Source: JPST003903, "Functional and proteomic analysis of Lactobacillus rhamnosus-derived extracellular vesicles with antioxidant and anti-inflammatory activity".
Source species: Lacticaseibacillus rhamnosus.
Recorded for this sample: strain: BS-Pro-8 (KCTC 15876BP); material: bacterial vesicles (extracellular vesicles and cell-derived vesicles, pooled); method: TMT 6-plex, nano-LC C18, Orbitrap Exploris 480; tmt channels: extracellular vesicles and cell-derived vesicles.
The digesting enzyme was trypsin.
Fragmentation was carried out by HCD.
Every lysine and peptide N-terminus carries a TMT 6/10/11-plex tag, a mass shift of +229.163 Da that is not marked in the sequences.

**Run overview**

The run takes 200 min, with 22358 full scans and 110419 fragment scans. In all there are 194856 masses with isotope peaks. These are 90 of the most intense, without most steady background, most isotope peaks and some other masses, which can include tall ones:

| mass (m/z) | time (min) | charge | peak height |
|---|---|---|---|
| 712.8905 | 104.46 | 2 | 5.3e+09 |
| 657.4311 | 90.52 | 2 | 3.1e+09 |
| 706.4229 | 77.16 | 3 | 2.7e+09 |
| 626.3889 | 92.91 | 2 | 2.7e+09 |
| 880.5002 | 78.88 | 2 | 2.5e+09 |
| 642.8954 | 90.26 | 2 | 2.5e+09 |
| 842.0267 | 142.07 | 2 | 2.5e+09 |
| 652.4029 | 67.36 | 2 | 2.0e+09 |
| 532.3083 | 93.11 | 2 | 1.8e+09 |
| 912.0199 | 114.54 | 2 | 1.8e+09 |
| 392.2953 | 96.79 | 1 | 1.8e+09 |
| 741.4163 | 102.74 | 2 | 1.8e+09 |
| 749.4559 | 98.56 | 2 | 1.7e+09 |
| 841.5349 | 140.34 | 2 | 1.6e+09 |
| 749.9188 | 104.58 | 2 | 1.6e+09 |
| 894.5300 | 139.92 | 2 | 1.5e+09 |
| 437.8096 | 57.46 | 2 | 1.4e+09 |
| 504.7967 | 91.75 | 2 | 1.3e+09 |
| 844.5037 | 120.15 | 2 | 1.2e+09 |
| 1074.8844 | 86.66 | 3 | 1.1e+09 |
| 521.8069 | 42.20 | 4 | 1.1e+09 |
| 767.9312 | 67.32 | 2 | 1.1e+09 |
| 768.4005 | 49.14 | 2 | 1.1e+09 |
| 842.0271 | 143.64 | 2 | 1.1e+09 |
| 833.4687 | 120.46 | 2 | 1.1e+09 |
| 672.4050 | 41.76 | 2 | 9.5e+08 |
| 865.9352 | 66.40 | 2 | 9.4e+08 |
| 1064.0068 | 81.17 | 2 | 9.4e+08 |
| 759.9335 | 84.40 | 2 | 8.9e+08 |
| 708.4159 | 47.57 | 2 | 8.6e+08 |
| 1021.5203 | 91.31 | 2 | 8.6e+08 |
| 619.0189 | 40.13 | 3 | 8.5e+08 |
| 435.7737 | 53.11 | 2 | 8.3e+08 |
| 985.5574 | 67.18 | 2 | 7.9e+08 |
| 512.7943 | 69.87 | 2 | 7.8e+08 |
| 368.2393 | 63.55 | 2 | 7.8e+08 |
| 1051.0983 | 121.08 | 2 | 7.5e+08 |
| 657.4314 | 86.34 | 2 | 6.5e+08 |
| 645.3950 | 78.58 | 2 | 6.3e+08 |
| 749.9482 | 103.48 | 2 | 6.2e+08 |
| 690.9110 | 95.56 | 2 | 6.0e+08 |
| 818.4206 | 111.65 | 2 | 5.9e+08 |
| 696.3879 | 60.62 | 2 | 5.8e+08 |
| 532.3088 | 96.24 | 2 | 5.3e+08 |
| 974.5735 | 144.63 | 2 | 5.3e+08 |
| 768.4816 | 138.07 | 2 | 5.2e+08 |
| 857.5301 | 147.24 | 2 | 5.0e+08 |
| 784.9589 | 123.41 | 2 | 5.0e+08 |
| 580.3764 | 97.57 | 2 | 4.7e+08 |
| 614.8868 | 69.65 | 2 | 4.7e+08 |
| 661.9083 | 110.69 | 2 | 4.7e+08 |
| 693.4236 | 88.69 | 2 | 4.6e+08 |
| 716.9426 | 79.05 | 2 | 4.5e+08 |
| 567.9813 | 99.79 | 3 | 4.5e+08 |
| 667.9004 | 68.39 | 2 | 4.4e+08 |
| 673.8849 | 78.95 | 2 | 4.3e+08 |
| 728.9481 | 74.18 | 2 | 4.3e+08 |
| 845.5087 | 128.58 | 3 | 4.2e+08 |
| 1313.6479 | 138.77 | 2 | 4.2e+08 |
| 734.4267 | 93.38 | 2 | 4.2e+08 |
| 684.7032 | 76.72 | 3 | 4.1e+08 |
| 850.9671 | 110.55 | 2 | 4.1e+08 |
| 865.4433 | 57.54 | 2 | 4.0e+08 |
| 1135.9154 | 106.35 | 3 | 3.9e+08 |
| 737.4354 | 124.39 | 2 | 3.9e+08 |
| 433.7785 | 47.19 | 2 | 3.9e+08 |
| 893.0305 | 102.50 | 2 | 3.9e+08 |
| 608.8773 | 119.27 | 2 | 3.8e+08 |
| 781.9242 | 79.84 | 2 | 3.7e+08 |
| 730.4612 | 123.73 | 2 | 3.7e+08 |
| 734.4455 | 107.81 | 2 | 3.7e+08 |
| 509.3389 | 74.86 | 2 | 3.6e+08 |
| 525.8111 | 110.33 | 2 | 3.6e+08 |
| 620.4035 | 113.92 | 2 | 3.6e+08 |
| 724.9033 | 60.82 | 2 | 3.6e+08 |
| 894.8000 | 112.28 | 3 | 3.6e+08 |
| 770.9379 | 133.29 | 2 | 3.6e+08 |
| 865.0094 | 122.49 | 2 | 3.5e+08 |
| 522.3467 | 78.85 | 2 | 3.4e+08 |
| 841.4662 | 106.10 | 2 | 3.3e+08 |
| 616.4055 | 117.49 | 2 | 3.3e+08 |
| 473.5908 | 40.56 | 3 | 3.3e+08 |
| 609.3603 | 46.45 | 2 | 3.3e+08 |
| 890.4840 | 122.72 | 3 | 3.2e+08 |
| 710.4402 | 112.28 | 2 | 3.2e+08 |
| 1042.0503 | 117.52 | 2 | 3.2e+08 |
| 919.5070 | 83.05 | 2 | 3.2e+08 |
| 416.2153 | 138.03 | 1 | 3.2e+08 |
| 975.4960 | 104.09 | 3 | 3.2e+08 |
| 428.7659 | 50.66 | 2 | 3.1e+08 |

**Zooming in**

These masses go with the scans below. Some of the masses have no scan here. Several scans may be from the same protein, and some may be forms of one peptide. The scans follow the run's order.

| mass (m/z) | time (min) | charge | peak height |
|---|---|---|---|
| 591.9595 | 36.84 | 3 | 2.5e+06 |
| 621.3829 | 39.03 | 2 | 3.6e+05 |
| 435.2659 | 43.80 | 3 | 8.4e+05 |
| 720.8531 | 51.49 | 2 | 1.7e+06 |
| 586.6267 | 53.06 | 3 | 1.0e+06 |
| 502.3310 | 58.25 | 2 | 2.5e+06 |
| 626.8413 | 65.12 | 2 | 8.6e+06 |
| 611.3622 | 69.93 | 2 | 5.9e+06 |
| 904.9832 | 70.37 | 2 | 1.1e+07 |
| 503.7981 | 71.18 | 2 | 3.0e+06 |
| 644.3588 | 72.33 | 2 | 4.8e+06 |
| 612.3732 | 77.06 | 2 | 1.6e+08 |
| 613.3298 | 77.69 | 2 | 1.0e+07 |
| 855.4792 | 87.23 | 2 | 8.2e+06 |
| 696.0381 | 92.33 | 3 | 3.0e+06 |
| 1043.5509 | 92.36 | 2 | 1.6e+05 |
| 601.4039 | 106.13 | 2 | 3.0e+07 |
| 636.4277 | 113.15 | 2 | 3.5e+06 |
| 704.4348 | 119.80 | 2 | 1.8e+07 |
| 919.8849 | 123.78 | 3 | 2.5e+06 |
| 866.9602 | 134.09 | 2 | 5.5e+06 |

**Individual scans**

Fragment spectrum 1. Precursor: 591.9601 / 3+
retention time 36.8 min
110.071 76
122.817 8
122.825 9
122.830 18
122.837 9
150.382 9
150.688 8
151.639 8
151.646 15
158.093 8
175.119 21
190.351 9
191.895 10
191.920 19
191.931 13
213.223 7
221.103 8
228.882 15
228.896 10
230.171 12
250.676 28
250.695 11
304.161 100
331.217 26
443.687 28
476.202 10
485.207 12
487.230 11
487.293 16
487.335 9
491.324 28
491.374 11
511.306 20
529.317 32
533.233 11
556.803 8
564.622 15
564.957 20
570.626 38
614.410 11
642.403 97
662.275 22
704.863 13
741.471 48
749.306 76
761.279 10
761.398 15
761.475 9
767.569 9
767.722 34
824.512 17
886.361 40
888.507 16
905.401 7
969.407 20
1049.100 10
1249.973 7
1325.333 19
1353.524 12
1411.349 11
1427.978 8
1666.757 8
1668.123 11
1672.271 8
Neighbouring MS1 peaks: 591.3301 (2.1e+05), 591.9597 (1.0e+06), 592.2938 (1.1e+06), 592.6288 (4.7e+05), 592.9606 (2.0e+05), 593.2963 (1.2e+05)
Labelled peaks: 175.12 (y1); 304.16 (y2); 533.23 (y4); 662.28 (y5); 749.31 (y6); 886.36 (y7); 443.69 (y7^2); 331.22 (b1); 529.32 (b3); 642.40 (b4); 741.47 (b5); 888.51 (b6); 556.80 (b8^2); 158.09 (y1-17); 969.41 (y8-64); 511.31 (b3-18); 824.51 (b6-64); 614.41 (a4); 570.63 (parent-64^3); 110.07 (Imm-H); 230.17 (tag ion)
Proposed peptides:
* TPTLVM(ox)HSENDER (prob. 0.99)
Protein: S9 family peptidase (HWN39_06010, A0A7Y7QFD5)

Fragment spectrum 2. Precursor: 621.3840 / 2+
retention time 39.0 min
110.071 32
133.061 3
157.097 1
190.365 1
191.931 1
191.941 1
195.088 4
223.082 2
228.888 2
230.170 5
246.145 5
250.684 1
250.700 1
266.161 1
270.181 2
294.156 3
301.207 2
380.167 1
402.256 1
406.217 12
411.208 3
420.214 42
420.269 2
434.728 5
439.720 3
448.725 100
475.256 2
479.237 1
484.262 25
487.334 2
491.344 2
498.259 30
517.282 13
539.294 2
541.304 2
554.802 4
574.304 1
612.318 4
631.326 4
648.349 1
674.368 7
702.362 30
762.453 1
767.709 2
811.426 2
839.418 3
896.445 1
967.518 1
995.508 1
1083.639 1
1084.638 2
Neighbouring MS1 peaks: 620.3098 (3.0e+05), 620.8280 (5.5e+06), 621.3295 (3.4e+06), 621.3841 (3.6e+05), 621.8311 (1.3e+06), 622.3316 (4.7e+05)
Labelled peaks: 762.45 (y5); 110.07 (Imm-H); 230.17 (tag ion)
Proposed peptides:
* LHGVETK (prob. 0.60)
* another sequence or form (prob. 0.40)
Protein: S9 family peptidase (HWN39_06010, A0A7Y7QFD5), if the peptide is right

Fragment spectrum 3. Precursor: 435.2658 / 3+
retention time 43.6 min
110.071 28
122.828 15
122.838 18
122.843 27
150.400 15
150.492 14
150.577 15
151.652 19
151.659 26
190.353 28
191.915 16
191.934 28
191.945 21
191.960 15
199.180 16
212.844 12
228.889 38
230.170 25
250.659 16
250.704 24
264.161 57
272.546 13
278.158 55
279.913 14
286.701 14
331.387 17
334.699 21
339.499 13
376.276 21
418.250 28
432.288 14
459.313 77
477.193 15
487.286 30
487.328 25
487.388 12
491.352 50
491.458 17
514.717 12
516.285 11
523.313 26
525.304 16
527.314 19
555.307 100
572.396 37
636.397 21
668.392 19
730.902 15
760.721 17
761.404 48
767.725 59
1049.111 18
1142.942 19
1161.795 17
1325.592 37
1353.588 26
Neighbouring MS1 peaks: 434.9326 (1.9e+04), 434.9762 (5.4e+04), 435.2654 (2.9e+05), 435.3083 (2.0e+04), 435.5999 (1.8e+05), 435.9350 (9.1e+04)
Labelled peaks: 376.28 (y1); 523.31 (y2); 636.40 (y3); 487.29 (y6^2); 418.25 (b2); 555.31 (b3); 278.16 (b3^2); 668.39 (b4); 334.70 (b4^2); 459.31 (y2-64); 572.40 (y3-64); 527.31 (a3); 110.07 (Imm-H); 230.17 (tag ion)
Proposed peptides:
* TSHLIM(ox)K (prob. 0.99)
Protein: S9 family peptidase (HWN39_06010, A0A7Y7QFD5)

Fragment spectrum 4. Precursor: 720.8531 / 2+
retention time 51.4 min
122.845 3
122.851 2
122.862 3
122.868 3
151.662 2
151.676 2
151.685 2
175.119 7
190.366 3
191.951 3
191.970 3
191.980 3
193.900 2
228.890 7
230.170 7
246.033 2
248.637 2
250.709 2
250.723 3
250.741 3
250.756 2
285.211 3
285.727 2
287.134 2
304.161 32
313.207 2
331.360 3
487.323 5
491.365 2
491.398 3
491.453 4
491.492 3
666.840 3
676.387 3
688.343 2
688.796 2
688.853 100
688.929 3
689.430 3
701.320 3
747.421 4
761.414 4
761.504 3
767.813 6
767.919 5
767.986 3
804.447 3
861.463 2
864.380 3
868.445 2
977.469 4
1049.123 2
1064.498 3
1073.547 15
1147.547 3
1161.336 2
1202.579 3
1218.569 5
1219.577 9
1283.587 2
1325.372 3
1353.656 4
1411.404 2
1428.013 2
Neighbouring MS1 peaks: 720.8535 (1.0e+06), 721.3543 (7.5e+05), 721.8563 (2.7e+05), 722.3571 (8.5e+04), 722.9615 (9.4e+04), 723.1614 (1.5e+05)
Labelled peaks: 175.12 (y1); 304.16 (y2); 287.13 (y5^2); 701.32 (y7); 864.38 (y8); 977.47 (y9); 1064.50 (y10); 868.45 (b6); 676.39 (b4-64); 747.42 (b5-64); 804.45 (b6-64); 861.46 (b7-64); 1073.55 (b9-64); 688.85 (parent-64^2); 230.17 (tag ion)
Proposed peptides:
* M(ox)SLYAGGPDER (prob. 0.99)
Protein: S9 family peptidase (HWN39_06010, A0A7Y7QFD5)

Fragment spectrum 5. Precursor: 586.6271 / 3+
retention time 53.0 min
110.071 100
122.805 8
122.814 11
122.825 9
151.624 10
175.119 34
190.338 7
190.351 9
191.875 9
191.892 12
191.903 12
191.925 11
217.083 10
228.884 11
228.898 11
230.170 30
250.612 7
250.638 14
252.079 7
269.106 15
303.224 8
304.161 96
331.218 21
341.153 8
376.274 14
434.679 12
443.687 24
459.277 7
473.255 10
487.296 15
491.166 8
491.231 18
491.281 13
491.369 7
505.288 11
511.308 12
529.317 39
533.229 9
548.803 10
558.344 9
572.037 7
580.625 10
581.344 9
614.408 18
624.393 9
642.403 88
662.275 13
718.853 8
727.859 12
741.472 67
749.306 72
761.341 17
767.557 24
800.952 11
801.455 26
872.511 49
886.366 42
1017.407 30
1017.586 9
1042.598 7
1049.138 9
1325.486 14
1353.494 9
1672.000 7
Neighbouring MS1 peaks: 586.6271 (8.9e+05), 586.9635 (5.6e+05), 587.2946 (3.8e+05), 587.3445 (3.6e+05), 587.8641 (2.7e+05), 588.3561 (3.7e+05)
Relative to scan 1, the neutral mass is about 16.00 Da lighter. Shared peaks include scan 1's b5, y1, y2, y4, y5, y6, y7 and y7^2. Moved by the same mass, divided by the ion's charge: scan 1's b6 to 872.51, b8^2 to 548.80.
Labelled peaks: 175.12 (y1); 304.16 (y2); 533.23 (y4); 662.28 (y5); 749.31 (y6); 886.37 (y7); 443.69 (y7^2); 1017.41 (y8); 331.22 (b1); 529.32 (b3); 642.40 (b4); 741.47 (b5); 872.51 (b6); 505.29 (b7^2); 548.80 (b8^2); 727.86 (b11^2); 434.68 (y7-18^2); 511.31 (b3-18); 624.39 (b4-18); 718.85 (b11-18^2); 303.22 (a1); 614.41 (a4); 580.63 (parent-18^3); 217.08 (int SE); 269.11 (int MH); 110.07 (Imm-H); 230.17 (tag ion)
Proposed peptides:
* TPTLVMHSENDER (prob. 0.99)
Protein: S9 family peptidase (HWN39_06010, A0A7Y7QFD5)

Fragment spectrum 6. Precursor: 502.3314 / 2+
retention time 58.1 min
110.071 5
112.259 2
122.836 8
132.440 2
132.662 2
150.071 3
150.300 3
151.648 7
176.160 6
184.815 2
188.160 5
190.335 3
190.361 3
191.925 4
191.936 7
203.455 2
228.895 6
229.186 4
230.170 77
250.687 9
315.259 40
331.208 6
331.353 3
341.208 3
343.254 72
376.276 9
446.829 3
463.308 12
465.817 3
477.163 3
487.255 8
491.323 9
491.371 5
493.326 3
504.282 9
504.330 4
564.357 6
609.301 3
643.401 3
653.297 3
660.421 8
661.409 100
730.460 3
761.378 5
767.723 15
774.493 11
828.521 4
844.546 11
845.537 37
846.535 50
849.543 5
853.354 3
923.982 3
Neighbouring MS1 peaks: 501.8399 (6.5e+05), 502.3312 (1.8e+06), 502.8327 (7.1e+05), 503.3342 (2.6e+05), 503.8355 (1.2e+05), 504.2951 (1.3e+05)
Labelled peaks: no ion series assigned
Proposed peptides: no peptide assigned

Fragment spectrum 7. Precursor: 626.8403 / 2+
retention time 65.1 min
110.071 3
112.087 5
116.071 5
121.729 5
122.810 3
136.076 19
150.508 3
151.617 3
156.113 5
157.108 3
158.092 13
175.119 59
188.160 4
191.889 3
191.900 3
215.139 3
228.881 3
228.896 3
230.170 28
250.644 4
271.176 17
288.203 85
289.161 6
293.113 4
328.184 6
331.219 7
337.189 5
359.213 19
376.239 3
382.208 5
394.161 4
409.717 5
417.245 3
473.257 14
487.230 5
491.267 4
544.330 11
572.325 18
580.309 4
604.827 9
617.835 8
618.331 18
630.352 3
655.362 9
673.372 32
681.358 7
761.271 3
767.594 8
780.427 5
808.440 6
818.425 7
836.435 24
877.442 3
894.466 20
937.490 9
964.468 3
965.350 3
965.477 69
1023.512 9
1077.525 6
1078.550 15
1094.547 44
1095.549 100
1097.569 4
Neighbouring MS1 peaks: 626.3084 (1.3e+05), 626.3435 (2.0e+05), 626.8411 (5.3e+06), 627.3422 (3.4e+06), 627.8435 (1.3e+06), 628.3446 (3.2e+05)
Labelled peaks: 175.12 (y1); 288.20 (y2); 417.25 (y3); 580.31 (y4); 681.36 (y5); 780.43 (y6); 894.47 (y7); 359.21 (b1); 473.26 (b2); 572.33 (b3); 673.37 (b4); 836.44 (b5); 965.48 (b6); 157.11 (y1-18); 158.09 (y1-17); 271.18 (y2-17); 877.44 (y7-17); 655.36 (b4-18); 818.43 (b5-18); 331.22 (a1); 544.33 (a3); 808.44 (a5); 617.84 (parent-18^2); 618.33 (parent-17^2); 293.11 (int YE); 394.16 (int TYE); 112.09 (Imm-R-17); 136.08 (Imm-Y); 230.17 (tag ion)
Proposed peptides:
* ENVTYELR (prob. 0.99)
Protein: S9 family peptidase (HWN39_06010, A0A7Y7QFD5)

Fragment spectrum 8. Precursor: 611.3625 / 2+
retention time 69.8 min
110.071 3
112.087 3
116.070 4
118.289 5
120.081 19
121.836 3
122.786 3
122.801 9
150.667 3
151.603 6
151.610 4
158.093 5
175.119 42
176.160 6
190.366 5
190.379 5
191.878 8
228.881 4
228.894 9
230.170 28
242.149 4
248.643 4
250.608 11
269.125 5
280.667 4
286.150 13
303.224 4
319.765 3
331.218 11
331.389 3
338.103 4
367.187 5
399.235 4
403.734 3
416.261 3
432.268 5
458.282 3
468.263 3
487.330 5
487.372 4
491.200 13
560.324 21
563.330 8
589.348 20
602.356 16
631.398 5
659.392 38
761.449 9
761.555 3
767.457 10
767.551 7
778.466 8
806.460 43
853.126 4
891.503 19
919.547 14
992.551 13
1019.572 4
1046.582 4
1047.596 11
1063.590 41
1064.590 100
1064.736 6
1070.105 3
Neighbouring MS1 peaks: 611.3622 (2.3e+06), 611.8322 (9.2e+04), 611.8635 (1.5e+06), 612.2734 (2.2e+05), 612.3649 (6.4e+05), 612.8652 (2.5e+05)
Labelled peaks: 175.12 (y1); 416.26 (y3); 563.33 (y4); 891.50 (y7); 331.22 (b1); 432.27 (b2); 560.32 (b3); 659.39 (b4); 806.46 (b5); 919.55 (b6); 1047.60 (b7); 158.09 (y1-17); 286.15 (y2-17); 399.24 (y3-17); 303.22 (a1); 631.40 (a4); 778.47 (a5); 602.36 (parent-18^2); 112.09 (Imm-R-17); 120.08 (Imm-F); 230.17 (tag ion)
Proposed peptides:
* TTQVFLQR (prob. 0.99)
Protein: S9 family peptidase (HWN39_06010, A0A7Y7QFD5)

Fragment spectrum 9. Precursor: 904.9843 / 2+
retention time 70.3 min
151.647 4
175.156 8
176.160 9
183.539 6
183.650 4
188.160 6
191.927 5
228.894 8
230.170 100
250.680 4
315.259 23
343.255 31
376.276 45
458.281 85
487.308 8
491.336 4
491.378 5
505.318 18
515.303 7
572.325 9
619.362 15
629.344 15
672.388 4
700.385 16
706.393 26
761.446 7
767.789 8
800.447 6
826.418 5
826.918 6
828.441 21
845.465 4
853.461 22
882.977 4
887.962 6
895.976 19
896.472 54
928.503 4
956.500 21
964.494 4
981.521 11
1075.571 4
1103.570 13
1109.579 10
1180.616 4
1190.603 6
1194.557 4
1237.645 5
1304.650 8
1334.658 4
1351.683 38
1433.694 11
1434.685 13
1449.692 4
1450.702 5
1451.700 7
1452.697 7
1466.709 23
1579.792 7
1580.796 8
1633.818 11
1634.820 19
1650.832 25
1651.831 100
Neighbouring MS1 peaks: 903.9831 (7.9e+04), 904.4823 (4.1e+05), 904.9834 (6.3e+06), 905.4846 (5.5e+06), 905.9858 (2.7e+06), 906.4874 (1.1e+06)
Labelled peaks: 376.28 (y1); 505.32 (y2); 619.36 (y3); 706.39 (y4); 853.46 (y5); 981.52 (y6); 1109.58 (y7); 1180.62 (y8); 1237.65 (y9); 1351.68 (y11); 1466.71 (y12); 343.26 (b1); 458.28 (b2); 515.30 (b3); 572.33 (b4); 629.34 (b5); 700.39 (b6); 828.44 (b7); 956.50 (b8); 1103.57 (b9); 1190.60 (b10); 1304.65 (b11); 1433.69 (b12); 964.49 (y6-17); 1334.66 (y11-17); 1449.69 (y12-17); 315.26 (a1); 487.31 (a3); 672.39 (a6); 800.45 (a7); 928.50 (a8); 1075.57 (a9); 895.98 (parent-18^2); 896.47 (parent-17^2); 230.17 (tag ion); 1450.70 (y12-17 iso1); 1451.70 (y12-17 iso2); 1452.70 (y12-17 iso3)
Proposed peptides:
* IDGGGAQQFSNEK (prob. 0.99)
Protein: S9 family peptidase (HWN39_06010, A0A7Y7QFD5)

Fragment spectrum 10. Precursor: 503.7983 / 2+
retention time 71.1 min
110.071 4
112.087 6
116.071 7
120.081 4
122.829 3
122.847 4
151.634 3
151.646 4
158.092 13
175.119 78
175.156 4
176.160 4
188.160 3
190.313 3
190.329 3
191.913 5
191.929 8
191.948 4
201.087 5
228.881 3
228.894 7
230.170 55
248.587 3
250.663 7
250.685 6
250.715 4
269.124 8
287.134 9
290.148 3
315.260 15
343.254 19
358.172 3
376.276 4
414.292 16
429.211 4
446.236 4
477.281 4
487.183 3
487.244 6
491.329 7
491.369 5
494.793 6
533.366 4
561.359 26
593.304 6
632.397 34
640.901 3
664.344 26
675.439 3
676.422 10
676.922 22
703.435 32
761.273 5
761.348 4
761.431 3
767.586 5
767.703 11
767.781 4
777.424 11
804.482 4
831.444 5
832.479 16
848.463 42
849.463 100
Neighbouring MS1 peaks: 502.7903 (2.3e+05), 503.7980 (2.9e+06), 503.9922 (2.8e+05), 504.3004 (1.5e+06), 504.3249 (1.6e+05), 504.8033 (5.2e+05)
Labelled peaks: 175.12 (y1); 446.24 (y4); 593.30 (y5); 664.34 (y6); 343.25 (b1); 414.29 (b2); 561.36 (b3); 632.40 (b4); 703.44 (b5); 832.48 (b6); 158.09 (y1-17); 287.13 (y2-17); 358.17 (y3-17); 429.21 (y4-17); 315.26 (a1); 533.37 (a3); 675.44 (a5); 804.48 (a6); 494.79 (parent-18^2); 201.09 (int AE); 290.15 (int AFA); 112.09 (Imm-R-17); 120.08 (Imm-F); 230.17 (tag ion)
Proposed peptides:
* IAFAAER (prob. 0.99)
Protein: S9 family peptidase (HWN39_06010, A0A7Y7QFD5)

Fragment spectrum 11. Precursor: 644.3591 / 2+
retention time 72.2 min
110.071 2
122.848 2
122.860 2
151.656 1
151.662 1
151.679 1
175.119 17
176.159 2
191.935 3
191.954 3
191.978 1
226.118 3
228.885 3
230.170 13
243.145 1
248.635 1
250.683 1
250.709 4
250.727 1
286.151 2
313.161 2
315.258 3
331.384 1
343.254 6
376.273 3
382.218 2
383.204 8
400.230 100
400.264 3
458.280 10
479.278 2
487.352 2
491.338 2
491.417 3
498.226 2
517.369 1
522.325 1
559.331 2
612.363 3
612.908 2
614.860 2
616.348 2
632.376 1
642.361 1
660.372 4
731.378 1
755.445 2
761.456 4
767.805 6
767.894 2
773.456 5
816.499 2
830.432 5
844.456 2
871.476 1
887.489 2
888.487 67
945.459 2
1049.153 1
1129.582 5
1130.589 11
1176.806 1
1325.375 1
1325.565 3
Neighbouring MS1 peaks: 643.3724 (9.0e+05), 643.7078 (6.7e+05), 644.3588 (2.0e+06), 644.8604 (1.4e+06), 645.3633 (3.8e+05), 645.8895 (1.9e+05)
Labelled peaks: 175.12 (y1); 400.23 (y3); 830.43 (y7); 945.46 (y8); 343.25 (b1); 458.28 (b2); 559.33 (b3); 660.37 (b4); 773.46 (b5); 888.49 (b6); 286.15 (y2-17); 382.22 (y3-18); 383.20 (y3-17); 498.23 (y4-17); 642.36 (b4-18); 755.45 (b5-18); 315.26 (a1); 226.12 (int PQ); 230.17 (tag ion)
Proposed peptides:
* LDTTIDPQR (prob. 0.95)
Protein: S9 family peptidase (HWN39_06010, A0A7Y7QFD5)

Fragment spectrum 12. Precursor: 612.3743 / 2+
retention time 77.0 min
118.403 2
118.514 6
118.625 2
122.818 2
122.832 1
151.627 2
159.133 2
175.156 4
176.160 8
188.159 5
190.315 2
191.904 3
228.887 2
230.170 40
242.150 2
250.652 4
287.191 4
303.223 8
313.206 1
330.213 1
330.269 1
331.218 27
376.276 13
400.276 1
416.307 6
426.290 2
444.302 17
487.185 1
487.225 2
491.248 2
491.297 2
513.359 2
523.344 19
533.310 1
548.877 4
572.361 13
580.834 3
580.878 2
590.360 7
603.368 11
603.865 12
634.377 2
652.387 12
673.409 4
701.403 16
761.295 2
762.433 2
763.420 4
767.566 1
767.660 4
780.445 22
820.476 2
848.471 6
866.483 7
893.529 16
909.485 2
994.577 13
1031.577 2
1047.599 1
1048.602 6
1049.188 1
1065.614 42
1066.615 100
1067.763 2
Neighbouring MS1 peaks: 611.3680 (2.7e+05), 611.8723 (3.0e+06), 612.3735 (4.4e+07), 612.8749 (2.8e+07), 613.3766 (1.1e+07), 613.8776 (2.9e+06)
Labelled peaks: no ion series assigned
Proposed peptides: unassigned

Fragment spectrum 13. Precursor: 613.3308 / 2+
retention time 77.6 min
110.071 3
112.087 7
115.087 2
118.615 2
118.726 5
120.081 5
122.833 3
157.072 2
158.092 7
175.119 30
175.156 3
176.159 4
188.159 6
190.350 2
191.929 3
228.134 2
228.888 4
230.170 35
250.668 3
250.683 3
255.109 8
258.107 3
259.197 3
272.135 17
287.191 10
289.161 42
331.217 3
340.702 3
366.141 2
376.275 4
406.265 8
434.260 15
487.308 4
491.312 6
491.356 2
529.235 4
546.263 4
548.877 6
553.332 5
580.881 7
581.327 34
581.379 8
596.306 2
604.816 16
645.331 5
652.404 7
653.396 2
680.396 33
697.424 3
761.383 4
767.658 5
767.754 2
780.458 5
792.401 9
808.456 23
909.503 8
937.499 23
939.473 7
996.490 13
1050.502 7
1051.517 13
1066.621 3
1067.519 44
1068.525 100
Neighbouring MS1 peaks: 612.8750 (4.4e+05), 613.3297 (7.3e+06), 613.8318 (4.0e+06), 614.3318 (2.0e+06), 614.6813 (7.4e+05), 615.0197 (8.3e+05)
Labelled peaks: 175.12 (y1); 289.16 (y2); 546.26 (y4); 645.33 (y5); 792.40 (y6); 939.47 (y7); 287.19 (b1); 434.26 (b2); 581.33 (b3); 680.40 (b4); 808.46 (b5); 937.50 (b6); 158.09 (y1-17); 272.14 (y2-17); 529.24 (y4-17); 259.20 (a1); 406.27 (a2); 553.33 (a3); 652.40 (a4); 780.46 (a5); 909.50 (a6); 604.82 (parent-17^2); 228.13 (int VQ); 258.11 (int QE); 112.09 (Imm-R-17); 120.08 (Imm-F); 230.17 (tag ion)
Proposed peptides:
* GFFVQENR (prob. 0.99)
Protein: S9 family peptidase (HWN39_06010, A0A7Y7QFD5)

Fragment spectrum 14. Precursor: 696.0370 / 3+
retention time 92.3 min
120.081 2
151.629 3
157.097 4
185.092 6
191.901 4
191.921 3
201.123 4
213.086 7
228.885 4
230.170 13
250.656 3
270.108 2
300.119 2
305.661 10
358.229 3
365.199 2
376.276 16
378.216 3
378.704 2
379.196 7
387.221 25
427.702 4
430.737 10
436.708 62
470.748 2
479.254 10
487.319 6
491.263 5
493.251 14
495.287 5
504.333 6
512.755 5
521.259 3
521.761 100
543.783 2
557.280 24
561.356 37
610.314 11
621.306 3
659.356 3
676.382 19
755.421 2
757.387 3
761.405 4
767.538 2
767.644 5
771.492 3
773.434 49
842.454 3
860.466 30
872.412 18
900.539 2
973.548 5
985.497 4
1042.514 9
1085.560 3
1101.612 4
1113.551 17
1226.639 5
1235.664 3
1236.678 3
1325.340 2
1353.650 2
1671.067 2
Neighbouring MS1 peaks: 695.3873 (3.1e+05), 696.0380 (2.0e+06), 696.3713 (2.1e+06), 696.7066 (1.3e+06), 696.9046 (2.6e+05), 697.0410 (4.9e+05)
Labelled peaks: 376.28 (y1); 504.33 (y2); 561.36 (y3); 676.38 (y4); 773.43 (y5); 387.22 (y5^2); 860.47 (y6); 430.74 (y6^2); 973.55 (y7); 1101.61 (y9); 358.23 (b1); 495.29 (b2); 610.31 (b3); 305.66 (b3^2); 757.39 (b4); 379.20 (b4^2); 872.41 (b5); 436.71 (b5^2); 985.50 (b6); 493.25 (b6^2); 1042.51 (b7); 521.76 (b7^2); 1113.55 (b8); 557.28 (b8^2); 1226.64 (b9); 659.36 (y4-17); 755.42 (y5-18); 378.22 (y5-18^2); 378.70 (y5-17^2); 842.45 (y6-18); 427.70 (b5-18^2); 512.76 (b7-18^2); 1085.56 (a8); 157.10 (int SP-28); 185.09 (int SP); 201.12 (int IS); 213.09 (int PD); 270.11 (int PDG); 300.12 (int SPD); 120.08 (Imm-F); 230.17 (tag ion)
Proposed peptides:
* QHDFDLGAISPDGQK (prob. 0.99)
Protein: S9 family peptidase (HWN39_06010, A0A7Y7QFD5)

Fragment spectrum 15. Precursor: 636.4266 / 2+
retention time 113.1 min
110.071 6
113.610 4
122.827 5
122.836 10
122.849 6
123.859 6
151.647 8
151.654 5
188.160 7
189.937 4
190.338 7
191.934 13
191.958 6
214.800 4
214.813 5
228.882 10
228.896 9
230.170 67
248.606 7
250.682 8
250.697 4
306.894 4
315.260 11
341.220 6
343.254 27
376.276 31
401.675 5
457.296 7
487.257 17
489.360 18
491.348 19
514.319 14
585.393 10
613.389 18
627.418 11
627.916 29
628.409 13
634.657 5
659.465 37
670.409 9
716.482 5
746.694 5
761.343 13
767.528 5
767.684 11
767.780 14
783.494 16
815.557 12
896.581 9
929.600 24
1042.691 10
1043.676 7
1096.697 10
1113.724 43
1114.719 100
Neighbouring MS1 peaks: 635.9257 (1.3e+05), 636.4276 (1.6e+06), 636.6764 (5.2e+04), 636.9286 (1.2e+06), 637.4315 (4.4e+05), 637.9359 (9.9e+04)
Labelled peaks: 376.28 (y1); 489.36 (y2); 659.47 (y4); 815.56 (y6); 929.60 (y7); 343.25 (b1); 457.30 (b2); 514.32 (b3); 613.39 (b4); 670.41 (b5); 783.49 (b6); 896.58 (b7); 315.26 (a1); 585.39 (a4); 627.42 (parent-18^2); 627.92 (parent-17^2); 230.17 (tag ion)
Proposed peptides:
* LNGVGLLK (prob. 0.99)
Protein: S9 family peptidase (HWN39_06010, A0A7Y7QFD5)

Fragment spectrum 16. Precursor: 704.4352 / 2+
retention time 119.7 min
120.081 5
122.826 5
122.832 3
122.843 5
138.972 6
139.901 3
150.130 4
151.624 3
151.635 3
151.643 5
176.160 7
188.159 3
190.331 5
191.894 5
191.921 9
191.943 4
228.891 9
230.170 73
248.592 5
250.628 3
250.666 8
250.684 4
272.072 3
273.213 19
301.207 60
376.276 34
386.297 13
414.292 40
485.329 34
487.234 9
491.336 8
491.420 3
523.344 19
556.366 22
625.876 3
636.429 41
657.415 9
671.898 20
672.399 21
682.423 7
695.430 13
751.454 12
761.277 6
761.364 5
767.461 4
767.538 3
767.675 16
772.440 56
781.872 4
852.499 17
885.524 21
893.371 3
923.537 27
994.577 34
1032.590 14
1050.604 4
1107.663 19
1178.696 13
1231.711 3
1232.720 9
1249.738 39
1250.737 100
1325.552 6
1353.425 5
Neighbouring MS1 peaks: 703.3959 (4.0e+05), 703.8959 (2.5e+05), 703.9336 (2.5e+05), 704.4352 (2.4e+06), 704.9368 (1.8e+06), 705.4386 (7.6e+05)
Labelled peaks: 376.28 (y1); 523.34 (y2); 636.43 (y3); 751.45 (y4); 852.50 (y5); 923.54 (y6); 994.58 (y7); 1107.66 (y8); 301.21 (b1); 414.29 (b2); 485.33 (b3); 556.37 (b4); 657.42 (b5); 772.44 (b6); 885.52 (b7); 1032.59 (b8); 273.21 (a1); 386.30 (a2); 695.43 (parent-18^2); 120.08 (Imm-F); 230.17 (tag ion)
Proposed peptides:
* AIAATDLFK (prob. 0.99)
Protein: S9 family peptidase (HWN39_06010, A0A7Y7QFD5)

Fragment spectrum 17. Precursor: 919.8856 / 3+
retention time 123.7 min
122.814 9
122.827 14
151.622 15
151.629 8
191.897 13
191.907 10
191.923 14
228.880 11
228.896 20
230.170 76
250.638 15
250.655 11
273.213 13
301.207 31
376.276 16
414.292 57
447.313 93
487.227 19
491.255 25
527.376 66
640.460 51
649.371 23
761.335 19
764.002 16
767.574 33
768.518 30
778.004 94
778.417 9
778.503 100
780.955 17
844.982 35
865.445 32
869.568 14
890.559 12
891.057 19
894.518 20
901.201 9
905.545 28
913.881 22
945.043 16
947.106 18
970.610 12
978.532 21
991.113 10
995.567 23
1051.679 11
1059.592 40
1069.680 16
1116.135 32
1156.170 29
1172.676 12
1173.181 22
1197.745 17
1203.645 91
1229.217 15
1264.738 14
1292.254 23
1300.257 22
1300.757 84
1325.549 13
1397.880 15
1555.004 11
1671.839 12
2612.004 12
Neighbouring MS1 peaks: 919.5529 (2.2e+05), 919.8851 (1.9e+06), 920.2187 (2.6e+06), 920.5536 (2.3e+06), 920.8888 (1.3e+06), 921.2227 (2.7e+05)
Labelled peaks: 376.28 (y1); 447.31 (y2); 649.37 (y4); 778.42 (y5); 865.45 (y6); 978.53 (y7); 1203.65 (y9); 780.96 (y10^2); 844.98 (y12^2); 894.52 (y13^2); 945.04 (y14^2); 995.57 (y15^2); 1059.59 (y16^2); 1116.14 (y17^2); 1172.68 (y18^2); 1229.22 (y19^2); 301.21 (b1); 414.29 (b2); 527.38 (b3); 640.46 (b4); 768.52 (b5); 869.57 (b6); 970.61 (b7); 1069.68 (b8); 1197.75 (b10); 1555.00 (b11); 778.00 (b11^2); 890.56 (b13^2); 947.11 (b14^2); 1156.17 (b18^2); 1051.68 (b8-18); 273.21 (a1); 913.88 (parent-18^3); 230.17 (tag ion); 778.50 (b11^2 iso1); 891.06 (b13^2 iso1); 1173.18 (y18^2 iso1)
Proposed peptides:
* ALLLQTTVGAKPQISESDAK (prob. 0.99)
Protein: S9 family peptidase (HWN39_06010, A0A7Y7QFD5)

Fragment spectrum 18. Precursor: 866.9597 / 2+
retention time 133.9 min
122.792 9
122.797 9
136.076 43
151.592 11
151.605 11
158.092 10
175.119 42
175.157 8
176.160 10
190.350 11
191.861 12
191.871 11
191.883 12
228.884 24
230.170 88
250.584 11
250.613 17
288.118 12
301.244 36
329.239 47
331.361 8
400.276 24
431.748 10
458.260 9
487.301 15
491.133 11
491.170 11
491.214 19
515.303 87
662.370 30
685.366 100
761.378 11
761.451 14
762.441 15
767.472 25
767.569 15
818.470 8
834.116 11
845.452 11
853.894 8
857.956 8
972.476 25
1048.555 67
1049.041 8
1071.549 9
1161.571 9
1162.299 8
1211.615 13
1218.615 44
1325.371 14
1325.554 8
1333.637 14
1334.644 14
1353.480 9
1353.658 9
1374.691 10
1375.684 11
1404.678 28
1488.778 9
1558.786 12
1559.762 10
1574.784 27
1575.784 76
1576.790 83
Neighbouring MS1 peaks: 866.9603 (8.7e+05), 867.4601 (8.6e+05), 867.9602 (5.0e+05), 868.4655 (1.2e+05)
Labelled peaks: 175.12 (y1); 685.37 (y5); 972.48 (y8); 1071.55 (y9); 1218.62 (y10); 1333.64 (y11); 1404.68 (y12); 329.24 (b1); 400.28 (b2); 515.30 (b3); 662.37 (b4); 1048.56 (b8); 1211.62 (b9); 1374.69 (b10); 1558.79 (b12); 158.09 (y1-17); 301.24 (a1); 857.96 (parent-18^2); 288.12 (int TAD); 136.08 (Imm-Y); 230.17 (tag ion); 1334.64 (y11 iso1); 1375.68 (b10 iso1)
Proposed peptides:
* VADFVTADYYLAR (prob. 0.99)
Protein: S9 family peptidase (HWN39_06010, A0A7Y7QFD5)

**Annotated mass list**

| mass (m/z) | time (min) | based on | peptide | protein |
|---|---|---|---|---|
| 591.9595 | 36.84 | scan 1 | TPTLVM(ox)HSENDER | S9 family peptidase (A0A7Y7QFD5) |
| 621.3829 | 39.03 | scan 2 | LHGVETK (uncertain) | S9 family peptidase (A0A7Y7QFD5), if the peptide is right |
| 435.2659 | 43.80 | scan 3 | TSHLIM(ox)K | S9 family peptidase (A0A7Y7QFD5) |
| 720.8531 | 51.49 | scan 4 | M(ox)SLYAGGPDER | S9 family peptidase (A0A7Y7QFD5) |
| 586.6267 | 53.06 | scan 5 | TPTLVMHSENDER | S9 family peptidase (A0A7Y7QFD5) |
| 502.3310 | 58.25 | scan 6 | unknown | - |
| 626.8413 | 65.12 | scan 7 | ENVTYELR | S9 family peptidase (A0A7Y7QFD5) |
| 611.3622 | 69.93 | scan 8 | TTQVFLQR | S9 family peptidase (A0A7Y7QFD5) |
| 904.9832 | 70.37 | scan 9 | IDGGGAQQFSNEK | S9 family peptidase (A0A7Y7QFD5) |
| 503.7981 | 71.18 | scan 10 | IAFAAER | S9 family peptidase (A0A7Y7QFD5) |
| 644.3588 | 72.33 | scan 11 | LDTTIDPQR | S9 family peptidase (A0A7Y7QFD5) |
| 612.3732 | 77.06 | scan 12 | unknown | - |
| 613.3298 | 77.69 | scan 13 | GFFVQENR | S9 family peptidase (A0A7Y7QFD5) |
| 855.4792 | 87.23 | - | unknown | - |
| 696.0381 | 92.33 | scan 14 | QHDFDLGAISPDGQK | S9 family peptidase (A0A7Y7QFD5) |
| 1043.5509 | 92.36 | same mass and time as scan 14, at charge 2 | QHDFDLGAISPDGQK | S9 family peptidase (A0A7Y7QFD5) |
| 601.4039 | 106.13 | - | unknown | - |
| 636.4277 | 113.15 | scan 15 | LNGVGLLK | S9 family peptidase (A0A7Y7QFD5) |
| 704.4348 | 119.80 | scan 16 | AIAATDLFK | S9 family peptidase (A0A7Y7QFD5) |
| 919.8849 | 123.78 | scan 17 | ALLLQTTVGAKPQISESDAK | S9 family peptidase (A0A7Y7QFD5) |
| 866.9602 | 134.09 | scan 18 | VADFVTADYYLAR | S9 family peptidase (A0A7Y7QFD5) |

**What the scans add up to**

- Scans 1, 3, 4, 5, 7, 8, 9, 10, 11, 13, 14, 15, 16, 17 and 18: 14 peptides of S9 family peptidase (HWN39_06010, A0A7Y7QFD5). These scans cover residues 2-10, 23-30, 83-103, 117-136, 150-165, 173-179, 181-202, 302-314, 321-331, 495-503 and 584-596 of its 661 residues. Scan 2 may belong here too.